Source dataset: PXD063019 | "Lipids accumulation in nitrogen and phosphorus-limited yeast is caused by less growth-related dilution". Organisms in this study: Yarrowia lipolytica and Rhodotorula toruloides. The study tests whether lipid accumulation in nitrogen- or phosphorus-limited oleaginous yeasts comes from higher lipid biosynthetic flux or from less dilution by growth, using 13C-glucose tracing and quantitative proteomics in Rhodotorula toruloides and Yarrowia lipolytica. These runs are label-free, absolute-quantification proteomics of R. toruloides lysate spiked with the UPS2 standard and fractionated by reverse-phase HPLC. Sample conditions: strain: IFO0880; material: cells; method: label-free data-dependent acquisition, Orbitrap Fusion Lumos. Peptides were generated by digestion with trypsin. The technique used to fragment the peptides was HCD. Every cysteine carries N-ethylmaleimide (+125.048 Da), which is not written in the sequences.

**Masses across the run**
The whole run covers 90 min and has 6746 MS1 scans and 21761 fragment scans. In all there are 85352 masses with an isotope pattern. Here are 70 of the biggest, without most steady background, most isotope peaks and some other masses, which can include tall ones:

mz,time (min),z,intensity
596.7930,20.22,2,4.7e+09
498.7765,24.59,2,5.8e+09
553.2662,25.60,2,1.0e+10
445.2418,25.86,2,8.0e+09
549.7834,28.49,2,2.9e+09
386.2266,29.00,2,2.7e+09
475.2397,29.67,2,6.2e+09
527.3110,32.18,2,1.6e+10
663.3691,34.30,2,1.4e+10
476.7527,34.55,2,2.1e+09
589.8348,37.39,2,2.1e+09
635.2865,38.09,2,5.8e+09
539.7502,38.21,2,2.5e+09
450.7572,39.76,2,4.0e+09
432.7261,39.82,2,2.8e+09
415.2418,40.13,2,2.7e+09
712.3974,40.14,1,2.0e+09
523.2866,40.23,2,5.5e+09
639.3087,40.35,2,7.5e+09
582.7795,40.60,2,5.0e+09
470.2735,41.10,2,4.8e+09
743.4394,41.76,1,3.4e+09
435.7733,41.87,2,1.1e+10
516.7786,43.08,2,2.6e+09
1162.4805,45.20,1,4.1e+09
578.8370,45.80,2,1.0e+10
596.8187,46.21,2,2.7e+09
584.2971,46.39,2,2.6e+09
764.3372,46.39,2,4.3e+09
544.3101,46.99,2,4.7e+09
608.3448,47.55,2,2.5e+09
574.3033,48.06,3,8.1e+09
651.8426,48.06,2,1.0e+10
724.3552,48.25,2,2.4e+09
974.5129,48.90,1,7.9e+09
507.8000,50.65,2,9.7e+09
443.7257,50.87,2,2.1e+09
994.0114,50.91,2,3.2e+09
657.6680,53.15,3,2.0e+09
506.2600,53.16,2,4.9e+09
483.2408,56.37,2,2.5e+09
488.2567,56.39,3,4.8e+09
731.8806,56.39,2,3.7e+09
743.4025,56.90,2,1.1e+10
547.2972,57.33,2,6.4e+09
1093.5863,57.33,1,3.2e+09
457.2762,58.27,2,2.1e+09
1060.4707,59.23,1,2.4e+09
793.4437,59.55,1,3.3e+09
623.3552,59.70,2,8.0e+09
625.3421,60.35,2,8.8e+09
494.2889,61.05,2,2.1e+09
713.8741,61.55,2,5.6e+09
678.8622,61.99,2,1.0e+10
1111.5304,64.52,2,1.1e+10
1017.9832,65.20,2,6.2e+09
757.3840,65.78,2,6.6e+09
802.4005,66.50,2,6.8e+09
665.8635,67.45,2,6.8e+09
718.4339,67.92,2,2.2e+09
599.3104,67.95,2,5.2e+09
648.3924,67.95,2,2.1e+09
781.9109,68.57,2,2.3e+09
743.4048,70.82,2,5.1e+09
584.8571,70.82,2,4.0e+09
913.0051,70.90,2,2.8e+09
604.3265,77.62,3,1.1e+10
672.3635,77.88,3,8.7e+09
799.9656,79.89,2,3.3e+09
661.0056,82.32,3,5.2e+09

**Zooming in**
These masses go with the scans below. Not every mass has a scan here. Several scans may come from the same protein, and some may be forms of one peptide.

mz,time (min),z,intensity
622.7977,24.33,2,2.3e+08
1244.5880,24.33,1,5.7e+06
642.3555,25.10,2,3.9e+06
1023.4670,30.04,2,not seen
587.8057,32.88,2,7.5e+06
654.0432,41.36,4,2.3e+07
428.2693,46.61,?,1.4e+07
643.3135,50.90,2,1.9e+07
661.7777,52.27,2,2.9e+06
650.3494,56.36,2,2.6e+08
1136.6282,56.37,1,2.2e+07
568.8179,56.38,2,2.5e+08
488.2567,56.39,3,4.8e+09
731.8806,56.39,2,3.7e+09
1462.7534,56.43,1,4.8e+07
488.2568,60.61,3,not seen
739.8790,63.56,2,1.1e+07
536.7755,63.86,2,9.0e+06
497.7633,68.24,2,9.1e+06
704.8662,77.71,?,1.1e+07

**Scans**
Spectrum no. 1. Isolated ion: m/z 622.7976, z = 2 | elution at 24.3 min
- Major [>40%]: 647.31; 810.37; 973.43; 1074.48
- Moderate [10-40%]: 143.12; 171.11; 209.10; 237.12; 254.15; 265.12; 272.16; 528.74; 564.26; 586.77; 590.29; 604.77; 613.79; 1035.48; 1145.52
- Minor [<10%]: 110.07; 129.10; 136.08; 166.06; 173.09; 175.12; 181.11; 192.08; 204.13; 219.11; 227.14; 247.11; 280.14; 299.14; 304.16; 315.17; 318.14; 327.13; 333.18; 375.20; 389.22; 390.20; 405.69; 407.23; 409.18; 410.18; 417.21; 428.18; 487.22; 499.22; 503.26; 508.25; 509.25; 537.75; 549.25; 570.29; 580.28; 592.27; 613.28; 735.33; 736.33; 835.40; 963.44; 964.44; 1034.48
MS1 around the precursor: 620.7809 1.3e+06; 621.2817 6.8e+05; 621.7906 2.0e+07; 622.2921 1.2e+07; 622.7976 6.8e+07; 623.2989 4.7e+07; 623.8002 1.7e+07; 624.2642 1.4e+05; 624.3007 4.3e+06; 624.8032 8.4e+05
Fragment assignments: 175.12 is y1, 304.16 is y2, 375.20 is y3, 503.26 is y4, 590.29 is y5, 647.31 is y6, 810.37 is y7, 405.69 is y7++, 973.43 is y8, 487.22 is y8++, 1074.48 is y9, 537.75 is y9++, 1145.52 is y10, 171.11 is b2, 272.16 is b3, 528.74 is y9-H2O++, 564.26 is y10-H2O++, 254.15 is b3-H2O, 417.21 is b4-H2O, 580.28 is b5-H2O, 143.12 is a2, 613.79 is precursor-H2O++, 173.09 is AT internal, 237.12 is TY-CO internal, 247.11 is TY-H2O internal, 265.12 is TY internal, 299.14 is YY-CO internal, 327.13 is YY internal, 428.18 is TYY internal, 499.22 is ATYY internal, 136.08 is Imm-Y
What it could be: {"VATYYGSQAER": "near certain, 99%"}
Probably mixed in: AHAEVWSEEGK (2+, m/z 621.79): 204.13 is y2, 209.10 is b2, 280.14 is b3, 333.18 is y3, 409.18 is b4, 508.25 is b5, 549.25 is y5, 735.33 is y6, 963.44 is y8, 1034.48 is y9

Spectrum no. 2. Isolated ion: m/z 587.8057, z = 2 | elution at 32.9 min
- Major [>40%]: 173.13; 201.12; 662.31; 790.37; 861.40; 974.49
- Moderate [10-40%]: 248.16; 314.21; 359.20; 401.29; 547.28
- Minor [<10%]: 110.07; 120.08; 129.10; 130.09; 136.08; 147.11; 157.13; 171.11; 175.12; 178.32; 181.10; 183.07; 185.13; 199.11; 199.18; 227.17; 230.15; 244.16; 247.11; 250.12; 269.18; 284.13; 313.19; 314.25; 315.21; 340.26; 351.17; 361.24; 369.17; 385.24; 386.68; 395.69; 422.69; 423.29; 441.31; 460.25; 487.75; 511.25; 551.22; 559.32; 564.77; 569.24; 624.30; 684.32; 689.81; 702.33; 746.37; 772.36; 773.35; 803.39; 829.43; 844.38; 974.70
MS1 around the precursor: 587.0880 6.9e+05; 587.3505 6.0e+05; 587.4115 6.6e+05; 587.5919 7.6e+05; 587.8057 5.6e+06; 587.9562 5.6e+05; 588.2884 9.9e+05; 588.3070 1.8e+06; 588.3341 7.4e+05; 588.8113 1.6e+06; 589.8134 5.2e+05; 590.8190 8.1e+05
Fragment assignments: 175.12 is y1, 359.20 is y3, 460.25 is y4, 547.28 is y5, 662.31 is y6, 790.37 is y7, 395.69 is y7++, 861.40 is y8, 974.49 is y9, 487.75 is y9++, 201.12 is b2, 314.21 is b3, 385.24 is b4, 772.36 is y7-H2O, 773.35 is y7-NH3, 386.68 is y7-H2O++, 844.38 is y8-NH3, 422.69 is y8-NH3++, 173.13 is a2, 157.13 is LA-CO internal, 171.11 is TP-CO internal, 181.10 is TP-H2O internal, 185.13 is LA internal, 199.11 is TP internal, 199.18 is LL-CO internal, 227.17 is LL internal, 313.19 is LAQ internal
What it could be: {"SLLAQDSTPSR": "near certain, 99%"}

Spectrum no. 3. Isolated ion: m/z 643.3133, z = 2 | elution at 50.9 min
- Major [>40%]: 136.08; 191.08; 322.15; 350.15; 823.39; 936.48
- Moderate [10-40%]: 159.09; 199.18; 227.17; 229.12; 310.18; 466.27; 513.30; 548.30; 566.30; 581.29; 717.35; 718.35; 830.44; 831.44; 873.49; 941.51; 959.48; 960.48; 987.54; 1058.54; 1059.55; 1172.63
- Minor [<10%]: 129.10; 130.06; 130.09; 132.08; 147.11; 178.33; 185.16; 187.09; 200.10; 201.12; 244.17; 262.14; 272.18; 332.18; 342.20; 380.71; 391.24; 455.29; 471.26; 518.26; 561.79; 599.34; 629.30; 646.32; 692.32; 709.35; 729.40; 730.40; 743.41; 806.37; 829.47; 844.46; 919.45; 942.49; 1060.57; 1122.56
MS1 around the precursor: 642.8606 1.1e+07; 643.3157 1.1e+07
Fragment assignments: 147.11 is y1, 310.18 is y2, 466.27 is y4, 581.29 is y5, 709.35 is y6, 823.39 is y7, 936.48 is y8, 1122.56 is y9, 561.79 is y9++, 350.15 is b2, 129.10 is y1-H2O, 130.09 is y1-NH3, 391.24 is y3-H2O, 692.32 is y6-NH3, 806.37 is y7-NH3, 919.45 is y8-NH3, 322.15 is a2, 136.08 is Imm-Y, 159.09 is Imm-W
What it could be: {"YWINQDGVYK": "near certain, 99%"}

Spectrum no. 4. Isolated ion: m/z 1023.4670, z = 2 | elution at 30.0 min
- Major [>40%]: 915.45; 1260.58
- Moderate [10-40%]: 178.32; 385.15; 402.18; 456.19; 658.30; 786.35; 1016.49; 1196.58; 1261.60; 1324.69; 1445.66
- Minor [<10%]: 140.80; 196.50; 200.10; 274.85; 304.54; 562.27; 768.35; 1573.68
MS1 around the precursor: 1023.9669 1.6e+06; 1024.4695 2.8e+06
Fragment assignments: 562.27 is y4, 915.45 is y7, 1016.49 is y8, 1260.58 is y10, 1445.66 is y12, 200.10 is b2, 402.18 is b4, 658.30 is b7, 786.35 is b8, 1196.58 is y10-CH4SO, 385.15 is b4-NH3, 456.19 is b5-NH3, 768.35 is b8-H2O
What it could be: {"QAMAAQGQPM(ox)TPQQMQQR": "very likely, 90%"}

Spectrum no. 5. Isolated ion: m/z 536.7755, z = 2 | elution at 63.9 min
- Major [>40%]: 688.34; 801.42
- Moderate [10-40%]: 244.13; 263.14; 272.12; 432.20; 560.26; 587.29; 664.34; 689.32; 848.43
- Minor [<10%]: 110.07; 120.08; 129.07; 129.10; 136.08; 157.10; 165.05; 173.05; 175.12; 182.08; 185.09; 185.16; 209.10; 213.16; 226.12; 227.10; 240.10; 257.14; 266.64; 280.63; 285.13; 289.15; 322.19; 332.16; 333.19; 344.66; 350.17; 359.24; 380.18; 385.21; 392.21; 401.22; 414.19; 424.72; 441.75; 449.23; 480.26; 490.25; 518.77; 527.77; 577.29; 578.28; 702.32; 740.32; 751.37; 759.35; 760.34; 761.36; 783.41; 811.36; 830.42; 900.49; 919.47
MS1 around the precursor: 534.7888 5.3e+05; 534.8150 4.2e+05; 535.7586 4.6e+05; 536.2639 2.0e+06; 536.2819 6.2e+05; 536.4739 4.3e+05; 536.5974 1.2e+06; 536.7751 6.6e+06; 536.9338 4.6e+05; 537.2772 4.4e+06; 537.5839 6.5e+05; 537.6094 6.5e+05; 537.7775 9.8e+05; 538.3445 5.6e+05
Fragment assignments: 175.12 is y1, 359.24 is y3, 587.29 is y4, 688.34 is y5, 801.42 is y6, 401.22 is y6++, 900.49 is y7, 173.05 is b2, 272.12 is b3, 385.21 is b4, 783.41 is y6-H2O, 392.21 is y6-H2O++, 441.75 is y7-H2O++, 244.13 is a3, 527.77 is precursor-H2O++, 129.10 is GV-CO internal, 157.10 is GV internal, 185.16 is VL-CO internal, 213.16 is VL internal
What it could be: {"DGVLTCAIR": "near certain, 99%"}
Probably mixed in: HFFQQAPSPSFWK (3+, m/z 536.26): 285.13 is b2, 432.20 is b3, 480.26 is y3, 560.26 is b4, 664.34 is y5, 751.37 is y6, 759.35 is b6, 848.43 is y7, 919.47 is y8

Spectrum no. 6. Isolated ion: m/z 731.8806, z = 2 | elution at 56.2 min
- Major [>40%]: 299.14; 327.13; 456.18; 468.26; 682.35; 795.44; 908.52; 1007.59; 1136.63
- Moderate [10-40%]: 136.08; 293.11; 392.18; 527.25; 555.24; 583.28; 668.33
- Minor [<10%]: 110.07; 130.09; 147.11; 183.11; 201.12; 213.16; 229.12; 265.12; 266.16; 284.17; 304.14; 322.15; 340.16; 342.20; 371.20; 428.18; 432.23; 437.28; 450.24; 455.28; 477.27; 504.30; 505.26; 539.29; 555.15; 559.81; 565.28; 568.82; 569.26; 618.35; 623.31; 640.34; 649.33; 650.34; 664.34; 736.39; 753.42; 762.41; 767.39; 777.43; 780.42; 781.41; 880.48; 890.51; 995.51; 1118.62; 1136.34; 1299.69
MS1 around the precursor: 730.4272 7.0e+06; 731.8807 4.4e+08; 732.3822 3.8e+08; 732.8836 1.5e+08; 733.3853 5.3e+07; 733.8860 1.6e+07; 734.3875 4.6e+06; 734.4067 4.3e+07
Fragment assignments: 147.11 is y1, 284.17 is y2, 371.20 is y3, 468.26 is y4, 583.28 is y5, 682.35 is y6, 795.44 is y7, 908.52 is y8, 1007.59 is y9, 504.30 is y9++, 1136.63 is y10, 568.82 is y10++, 1299.69 is y11, 650.34 is y11++, 327.13 is b2, 456.18 is b3, 555.24 is b4, 668.33 is b5, 781.41 is b6, 880.48 is b7, 995.51 is b8, 130.09 is y1-NH3, 266.16 is y2-H2O, 450.24 is y4-H2O, 565.28 is y5-H2O, 664.34 is y6-H2O, 777.43 is y7-H2O, 890.51 is y8-H2O, 1118.62 is y10-H2O, 559.81 is y10-H2O++, 299.14 is a2, 428.18 is a3, 527.25 is a4, 640.34 is a5, 753.42 is a6, 201.12 is EV-CO internal, 213.16 is VI internal, 229.12 is EV internal, 265.12 is YE-CO internal, 293.11 is YE internal, 304.14 is PSH-H2O internal, 322.15 is PSH internal, 342.20 is EVI internal, 392.18 is YEV internal, 455.28 is EVIL internal, 505.26 is YEVI internal, 110.07 is Imm-H, 136.08 is Imm-Y
What it could be: {"YYEVILVDPSHK": "near certain, 99%"}

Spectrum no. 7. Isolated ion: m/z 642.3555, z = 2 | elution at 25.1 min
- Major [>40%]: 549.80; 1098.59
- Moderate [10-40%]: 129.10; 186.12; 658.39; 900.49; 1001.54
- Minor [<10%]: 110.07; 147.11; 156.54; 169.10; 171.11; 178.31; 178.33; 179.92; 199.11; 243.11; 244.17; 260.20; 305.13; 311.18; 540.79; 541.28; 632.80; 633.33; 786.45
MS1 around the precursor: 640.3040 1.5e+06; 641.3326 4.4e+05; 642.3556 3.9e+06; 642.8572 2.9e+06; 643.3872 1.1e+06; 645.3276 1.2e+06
Fragment assignments: 147.11 is y1, 260.20 is y2, 658.39 is y6, 786.45 is y7, 900.49 is y8, 1001.54 is y9, 1098.59 is y10, 549.80 is y10++, 186.12 is b2, 129.10 is y1-H2O, 540.79 is y10-H2O++, 541.28 is y10-NH3++, 169.10 is b2-NH3, 171.11 is PT-CO internal, 199.11 is PT internal, 243.11 is NQ internal
What it could be: {"GKPTNQGVNQLK": "near certain, 99%"}

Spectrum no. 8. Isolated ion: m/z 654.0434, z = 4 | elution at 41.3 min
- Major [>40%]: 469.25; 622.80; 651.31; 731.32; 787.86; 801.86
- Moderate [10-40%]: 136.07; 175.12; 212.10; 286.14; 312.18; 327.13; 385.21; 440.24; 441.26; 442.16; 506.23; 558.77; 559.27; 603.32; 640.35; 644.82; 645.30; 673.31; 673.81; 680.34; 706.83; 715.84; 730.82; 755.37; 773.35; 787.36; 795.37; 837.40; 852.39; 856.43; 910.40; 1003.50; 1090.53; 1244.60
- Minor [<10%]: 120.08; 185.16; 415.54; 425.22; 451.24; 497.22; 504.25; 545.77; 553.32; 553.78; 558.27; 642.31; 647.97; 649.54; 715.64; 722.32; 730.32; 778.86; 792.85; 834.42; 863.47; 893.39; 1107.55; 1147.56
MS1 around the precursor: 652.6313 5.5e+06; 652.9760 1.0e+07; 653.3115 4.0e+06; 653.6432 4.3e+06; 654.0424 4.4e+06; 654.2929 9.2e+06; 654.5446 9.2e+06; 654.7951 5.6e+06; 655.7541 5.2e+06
Fragment assignments: 175.12 is y1, 312.18 is y2, 440.24 is y3, 553.32 is y4, 640.35 is y5, 755.37 is y6, 856.43 is y7, 1003.50 is y8, 1090.53 is y9, 545.77 is y9++, 1147.56 is y10, 1244.60 is y11, 622.80 is y11++, 415.54 is y11+++, 651.31 is y12++, 715.84 is y13++, 773.35 is y14++, 801.86 is y15++, 852.39 is y16++, 715.64 is y20+++, 469.25 is b5, 680.34 is b7, 795.37 is b8, 910.40 is b9, 506.23 is b10++, 642.31 is y12-H2O++, 706.83 is y13-H2O++, 792.85 is y15-H2O++, 451.24 is b5-H2O, 497.22 is b10-H2O++, 441.26 is a5, 649.54 is precursor-H2O++++, 212.10 is PN internal, 327.13 is PND internal, 442.16 is PNDD internal, 120.08 is Imm-F
What it could be: {"RGGPTPNDDTGDEGPGSFTDSLQHR": "near certain, 99%"}

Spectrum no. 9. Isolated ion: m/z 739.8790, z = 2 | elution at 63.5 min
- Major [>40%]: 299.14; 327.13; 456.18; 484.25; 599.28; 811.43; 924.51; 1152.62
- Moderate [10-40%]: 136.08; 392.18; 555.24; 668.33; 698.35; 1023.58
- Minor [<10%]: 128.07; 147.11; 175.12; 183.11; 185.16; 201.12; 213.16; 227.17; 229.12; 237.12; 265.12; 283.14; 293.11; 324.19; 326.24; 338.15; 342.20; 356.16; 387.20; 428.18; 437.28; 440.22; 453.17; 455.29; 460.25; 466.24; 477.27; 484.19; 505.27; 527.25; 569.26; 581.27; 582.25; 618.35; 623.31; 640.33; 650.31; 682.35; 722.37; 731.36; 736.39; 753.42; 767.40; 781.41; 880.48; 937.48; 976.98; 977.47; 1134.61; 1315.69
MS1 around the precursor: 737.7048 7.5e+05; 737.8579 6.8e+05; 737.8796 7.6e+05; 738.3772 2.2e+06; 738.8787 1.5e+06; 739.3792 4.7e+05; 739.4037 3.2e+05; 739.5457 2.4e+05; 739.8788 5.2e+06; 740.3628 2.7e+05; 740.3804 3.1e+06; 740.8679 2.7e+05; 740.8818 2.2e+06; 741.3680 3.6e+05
Compared with scan 6, this peptide measures about 16.00 Da heavier. Shared peaks include scan 6's b2, b3, b4, b5, b6, b7 and y1. Shifted by that mass: scan 6's y3 to 387.20, y4 to 484.25, y5 to 599.28, y6 to 698.35, y7 to 811.43.
Fragment assignments: 147.11 is y1, 387.20 is y3, 484.25 is y4, 599.28 is y5, 698.35 is y6, 811.43 is y7, 924.51 is y8, 1023.58 is y9, 1152.62 is y10, 1315.69 is y11, 327.13 is b2, 456.18 is b3, 555.24 is b4, 668.33 is b5, 781.41 is b6, 880.48 is b7, 283.14 is y2-NH3, 466.24 is y4-H2O, 581.27 is y5-H2O, 582.25 is y5-NH3, 1134.61 is y10-H2O, 650.31 is b5-H2O, 299.14 is a2, 428.18 is a3, 527.25 is a4, 640.33 is a5, 753.42 is a6, 731.36 is precursor-NH3++, 185.16 is VI-CO internal, 201.12 is EV-CO internal, 213.16 is VI internal, 227.17 is IL internal, 229.12 is EV internal, 265.12 is YE-CO internal, 293.11 is YE internal, 324.19 is EVI-H2O internal, 326.24 is VIL internal, 338.15 is PSH(ox) internal, 342.20 is EVI internal, 392.18 is YEV internal, 453.17 is DPSH(ox) internal, 455.29 is EVIL internal, 505.27 is YEVI internal, 136.08 is Imm-Y
What it could be: {"YYEVILVDPSH(ox)K": "likely, 75%"}

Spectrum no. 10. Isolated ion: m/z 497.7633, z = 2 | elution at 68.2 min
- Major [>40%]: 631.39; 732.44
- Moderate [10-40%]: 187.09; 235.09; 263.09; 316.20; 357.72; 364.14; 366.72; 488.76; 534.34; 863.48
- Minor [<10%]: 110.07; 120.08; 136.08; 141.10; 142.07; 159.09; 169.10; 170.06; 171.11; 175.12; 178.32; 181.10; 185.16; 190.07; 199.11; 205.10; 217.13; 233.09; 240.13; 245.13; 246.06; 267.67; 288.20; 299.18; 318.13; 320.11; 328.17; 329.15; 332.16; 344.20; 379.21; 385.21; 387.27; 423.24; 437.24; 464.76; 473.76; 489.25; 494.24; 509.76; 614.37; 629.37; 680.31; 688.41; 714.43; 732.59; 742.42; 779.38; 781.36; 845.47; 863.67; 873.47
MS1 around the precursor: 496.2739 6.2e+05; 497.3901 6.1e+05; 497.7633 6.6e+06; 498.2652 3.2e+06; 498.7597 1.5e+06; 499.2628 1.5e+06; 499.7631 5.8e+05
Fragment assignments: 175.12 is y1, 288.20 is y2, 387.27 is y3, 534.34 is y4, 267.67 is y4++, 631.39 is y5, 316.20 is y5++, 732.44 is y6, 366.72 is y6++, 863.48 is y7, 263.09 is b2, 364.14 is b3, 614.37 is y5-NH3, 714.43 is y6-H2O, 357.72 is y6-H2O++, 845.47 is y7-H2O, 423.24 is y7-H2O++, 235.09 is a2, 488.76 is precursor-H2O++, 489.25 is precursor-NH3++, 171.11 is TP-CO internal, 181.10 is TP-H2O internal, 199.11 is TP internal, 205.10 is MT-CO internal, 217.13 is PF-CO internal, 233.09 is MT internal, 245.13 is PF internal, 344.20 is PFV internal, 120.08 is Imm-F
What it could be: {"MMTPFVLR": "near certain, 99%"}

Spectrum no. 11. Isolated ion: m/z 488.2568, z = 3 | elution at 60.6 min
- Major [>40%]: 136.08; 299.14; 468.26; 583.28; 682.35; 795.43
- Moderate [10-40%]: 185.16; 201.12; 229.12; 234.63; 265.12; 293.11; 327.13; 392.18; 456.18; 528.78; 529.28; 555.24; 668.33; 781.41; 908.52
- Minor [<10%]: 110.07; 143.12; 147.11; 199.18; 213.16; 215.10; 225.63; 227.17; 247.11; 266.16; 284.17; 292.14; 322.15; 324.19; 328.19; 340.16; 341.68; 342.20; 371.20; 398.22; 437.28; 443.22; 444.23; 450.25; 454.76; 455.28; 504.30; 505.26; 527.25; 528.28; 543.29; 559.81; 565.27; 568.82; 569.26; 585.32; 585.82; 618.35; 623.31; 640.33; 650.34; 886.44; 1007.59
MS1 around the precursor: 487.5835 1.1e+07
The same neutral mass as scan 6, at another charge, but 4 min later. Recurring here: that scan's y5, y6, y7, y8, y9, y9++, y10++ and y11++.
Fragment assignments: 147.11 is y1, 284.17 is y2, 371.20 is y3, 468.26 is y4, 234.63 is y4++, 583.28 is y5, 292.14 is y5++, 682.35 is y6, 341.68 is y6++, 795.43 is y7, 398.22 is y7++, 908.52 is y8, 454.76 is y8++, 1007.59 is y9, 504.30 is y9++, 568.82 is y10++, 650.34 is y11++, 327.13 is b2, 456.18 is b3, 555.24 is b4, 668.33 is b5, 781.41 is b6, 266.16 is y2-H2O, 450.25 is y4-H2O, 225.63 is y4-H2O++, 565.27 is y5-H2O, 559.81 is y10-H2O++, 299.14 is a2, 527.25 is a4, 640.33 is a5, 185.16 is VI-CO internal, 199.18 is IL-CO internal, 201.12 is EV-CO internal, 213.16 is VI internal, 215.10 is VD internal, 227.17 is IL internal, 229.12 is EV internal, 265.12 is YE-CO internal, 293.11 is YE internal, 322.15 is PSH internal, 324.19 is EVI-H2O internal, 328.19 is LVD internal, 342.20 is EVI internal, 392.18 is YEV internal, 505.26 is YEVI internal, 110.07 is Imm-H, 136.08 is Imm-Y
What it could be: {"YYEVILVDPSHK": "near certain, 99%"}

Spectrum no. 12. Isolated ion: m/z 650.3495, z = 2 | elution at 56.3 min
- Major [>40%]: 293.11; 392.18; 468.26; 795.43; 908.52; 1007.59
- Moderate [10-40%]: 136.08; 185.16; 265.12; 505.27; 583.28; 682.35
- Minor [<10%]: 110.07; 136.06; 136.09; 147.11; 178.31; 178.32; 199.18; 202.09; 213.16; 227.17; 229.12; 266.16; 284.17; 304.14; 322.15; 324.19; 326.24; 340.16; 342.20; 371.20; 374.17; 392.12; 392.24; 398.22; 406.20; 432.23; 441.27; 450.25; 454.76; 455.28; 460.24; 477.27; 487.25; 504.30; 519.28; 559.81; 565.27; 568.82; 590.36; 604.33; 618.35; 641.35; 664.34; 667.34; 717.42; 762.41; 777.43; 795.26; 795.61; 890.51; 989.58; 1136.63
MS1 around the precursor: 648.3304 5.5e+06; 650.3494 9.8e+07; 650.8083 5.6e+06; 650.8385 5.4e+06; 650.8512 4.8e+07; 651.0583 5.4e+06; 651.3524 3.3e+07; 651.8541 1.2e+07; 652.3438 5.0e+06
Relative to scan 6, this peptide measures about 163.06 Da lighter. The two peak together, so the shorter may have broken off the longer in the ion source. The peaks in common include scan 6's y5, y6, y7, y8, y9, y9++, y10 and y10++. Moved by the same mass: that scan's b3 to 293.11 (b2 here), b4 to 392.18 (b3 here), b5 to 505.27 (b4 here), b6 to 618.35 (b5 here), b7 to 717.42 (b6 here).
Fragment assignments: 147.11 is y1, 284.17 is y2, 371.20 is y3, 468.26 is y4, 583.28 is y5, 682.35 is y6, 795.43 is y7, 398.22 is y7++, 908.52 is y8, 454.76 is y8++, 1007.59 is y9, 504.30 is y9++, 1136.63 is y10, 568.82 is y10++, 293.11 is b2, 392.18 is b3, 505.27 is b4, 618.35 is b5, 717.42 is b6, 266.16 is y2-H2O, 450.25 is y4-H2O, 565.27 is y5-H2O, 664.34 is y6-H2O, 777.43 is y7-H2O, 890.51 is y8-H2O, 989.58 is y9-H2O, 559.81 is y10-H2O++, 374.17 is b3-H2O, 487.25 is b4-H2O, 265.12 is a2, 477.27 is a4, 590.36 is a5, 641.35 is precursor-H2O++, 185.16 is VI-CO internal, 199.18 is IL-CO internal, 213.16 is VI internal, 227.17 is IL internal, 229.12 is EV internal, 304.14 is PSH-H2O internal, 322.15 is PSH internal, 324.19 is EVI-H2O internal, 326.24 is VIL internal, 342.20 is EVI internal, 441.27 is ILVD internal, 455.28 is EVIL internal, 110.07 is Imm-H, 136.08 is Imm-Y
What it could be: {"YEVILVDPSHK": "near certain, 99%"}

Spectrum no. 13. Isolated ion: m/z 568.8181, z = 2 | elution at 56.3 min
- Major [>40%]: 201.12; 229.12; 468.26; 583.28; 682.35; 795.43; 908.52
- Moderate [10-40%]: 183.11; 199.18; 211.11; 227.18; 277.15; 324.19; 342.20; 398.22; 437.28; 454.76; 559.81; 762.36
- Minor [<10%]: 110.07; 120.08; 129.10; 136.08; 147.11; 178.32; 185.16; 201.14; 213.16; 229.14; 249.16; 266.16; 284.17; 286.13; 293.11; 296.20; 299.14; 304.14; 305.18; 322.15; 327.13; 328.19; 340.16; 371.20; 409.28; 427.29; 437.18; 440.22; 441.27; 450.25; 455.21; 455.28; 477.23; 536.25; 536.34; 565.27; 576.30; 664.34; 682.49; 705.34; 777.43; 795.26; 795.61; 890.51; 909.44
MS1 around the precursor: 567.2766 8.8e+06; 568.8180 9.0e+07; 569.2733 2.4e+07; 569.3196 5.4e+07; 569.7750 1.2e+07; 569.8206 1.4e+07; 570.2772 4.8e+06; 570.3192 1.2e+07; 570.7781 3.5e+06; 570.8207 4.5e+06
Against scan 12, the neutral mass is about 163.06 Da lighter. The two peak together, so the shorter may have broken off the longer in the ion source. The peaks in common include scan 12's y3, y4, y5, y6, y7, y7++, y8 and y8++. Shifted by that mass: scan 12's b3 to 229.12 (b2 here), b4 to 342.20 (b3 here), b5 to 455.28 (b4 here).
Fragment assignments: 147.11 is y1, 284.17 is y2, 371.20 is y3, 468.26 is y4, 583.28 is y5, 682.35 is y6, 795.43 is y7, 398.22 is y7++, 908.52 is y8, 454.76 is y8++, 229.12 is b2, 342.20 is b3, 455.28 is b4, 129.10 is y1-H2O, 266.16 is y2-H2O, 450.25 is y4-H2O, 565.27 is y5-H2O, 664.34 is y6-H2O, 777.43 is y7-H2O, 890.51 is y8-H2O, 211.11 is b2-H2O, 324.19 is b3-H2O, 437.28 is b4-H2O, 536.34 is b5-H2O, 201.12 is a2, 427.29 is a4, 559.81 is precursor-H2O++, 185.16 is VI-CO internal, 199.18 is IL-CO internal, 213.16 is VI internal, 227.18 is IL internal, 304.14 is PSH-H2O internal, 322.15 is PSH internal, 328.19 is LVD internal, 437.18 is DPSH internal, 441.27 is ILVD internal, 110.07 is Imm-H
What it could be: {"EVILVDPSHK": "near certain, 99%"}

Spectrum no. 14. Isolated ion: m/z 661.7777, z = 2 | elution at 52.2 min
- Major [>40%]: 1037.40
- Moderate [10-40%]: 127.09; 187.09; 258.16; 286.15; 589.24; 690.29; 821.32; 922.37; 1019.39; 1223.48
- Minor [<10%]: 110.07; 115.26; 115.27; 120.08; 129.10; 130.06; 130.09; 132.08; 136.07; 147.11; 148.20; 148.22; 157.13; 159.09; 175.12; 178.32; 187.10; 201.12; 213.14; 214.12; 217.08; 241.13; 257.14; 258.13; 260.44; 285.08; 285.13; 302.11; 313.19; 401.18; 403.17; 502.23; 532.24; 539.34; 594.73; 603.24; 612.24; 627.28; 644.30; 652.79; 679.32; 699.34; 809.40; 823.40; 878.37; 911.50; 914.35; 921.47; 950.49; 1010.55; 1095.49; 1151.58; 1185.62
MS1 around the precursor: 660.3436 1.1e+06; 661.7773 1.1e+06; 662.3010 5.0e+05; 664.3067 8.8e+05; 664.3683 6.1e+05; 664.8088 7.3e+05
Fragment assignments: 175.12 is y1, 403.17 is y2, 589.24 is y4, 690.29 is y5, 821.32 is y6, 922.37 is y7, 1037.40 is y8, 1223.48 is y9, 612.24 is y9++, 286.15 is b2, 401.18 is b3, 502.23 is b4, 1019.39 is y8-H2O, 603.24 is y9-H2O++, 258.16 is a2, 217.08 is DT internal, 302.11 is WD internal, 159.09 is Imm-W
What it could be: {"VWDTMTGECR": "near certain, 99%"}

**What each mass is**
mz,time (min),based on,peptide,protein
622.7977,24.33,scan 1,VATYYGSQAER,DNA helicase (A0A0K3C8U2)
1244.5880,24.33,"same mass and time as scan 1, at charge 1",VATYYGSQAER,DNA helicase (A0A0K3C8U2)
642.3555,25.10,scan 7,GKPTNQGVNQLK,Ribosomal protein L15 (A0A511K6U7)
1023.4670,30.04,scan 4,QAMAAQGQPM(ox)TPQQMQQR,DNA helicase (A0A0K3C8U2)
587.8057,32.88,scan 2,SLLAQDSTPSR,BY PROTMAP: gi|647401527|emb|CDR47830.1| RHTO0S15e02520g1_1 [Rhodosporidium toruloides] (A0A0K3CEP0)
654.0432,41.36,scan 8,RGGPTPNDDTGDEGPGSFTDSLQHR,DNA helicase (A0A0K3C8U2)
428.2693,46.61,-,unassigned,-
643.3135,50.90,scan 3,YWINQDGVYK,Ribosomal protein L15 (A0A511K6U7)
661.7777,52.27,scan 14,VWDTMTGECR,BY PROTMAP: gi|647401527|emb|CDR47830.1| RHTO0S15e02520g1_1 [Rhodosporidium toruloides] (A0A0K3CEP0)
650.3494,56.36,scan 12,YEVILVDPSHK,Ribosomal protein L15 (A0A511K6U7)
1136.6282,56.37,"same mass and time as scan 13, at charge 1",EVILVDPSHK,Ribosomal protein L15 (A0A511K6U7)
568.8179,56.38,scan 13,EVILVDPSHK,Ribosomal protein L15 (A0A511K6U7)
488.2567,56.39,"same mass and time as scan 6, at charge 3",YYEVILVDPSHK,Ribosomal protein L15 (A0A511K6U7)
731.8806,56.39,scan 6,YYEVILVDPSHK,Ribosomal protein L15 (A0A511K6U7)
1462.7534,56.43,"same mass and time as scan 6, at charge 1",YYEVILVDPSHK,Ribosomal protein L15 (A0A511K6U7)
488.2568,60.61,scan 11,YYEVILVDPSHK,Ribosomal protein L15 (A0A511K6U7)
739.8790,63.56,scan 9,YYEVILVDPSH(ox)K (uncertain),"Ribosomal protein L15 (A0A511K6U7), if the peptide is right"
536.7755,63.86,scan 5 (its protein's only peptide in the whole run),DGVLTCAIR,C-3 sterol dehydrogenase (A0A0K3CH90) (rests on one peptide)
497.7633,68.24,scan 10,MMTPFVLR,DNA helicase (A0A0K3C8U2)
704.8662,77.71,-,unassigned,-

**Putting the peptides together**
- Scans 1, 4, 8 and 10: 4 peptides of DNA helicase (FGENESH: predicted gene_2.97, A0A0K3C8U2). These scans cover residues 57-81, 340-357, 774-784 and 913-920 of its 1311 residues.
- Scans 2 and 14: 2 peptides of BY PROTMAP: gi|647401527|emb|CDR47830.1| RHTO0S15e02520g1_1 [Rhodosporidium toruloides] (FGENESH: predicted gene_7.430, A0A0K3CEP0). These scans cover residues 793-802 and 1046-1056 of its 1125 residues.
- Scans 3, 6, 7, 11, 12 and 13: 5 peptides of Ribosomal protein L15 (Rt10032_c01g0088, A0A511K6U7). These scans cover residues 82-93 and 119-140 of its 201 residues. Scan 9 may belong here too.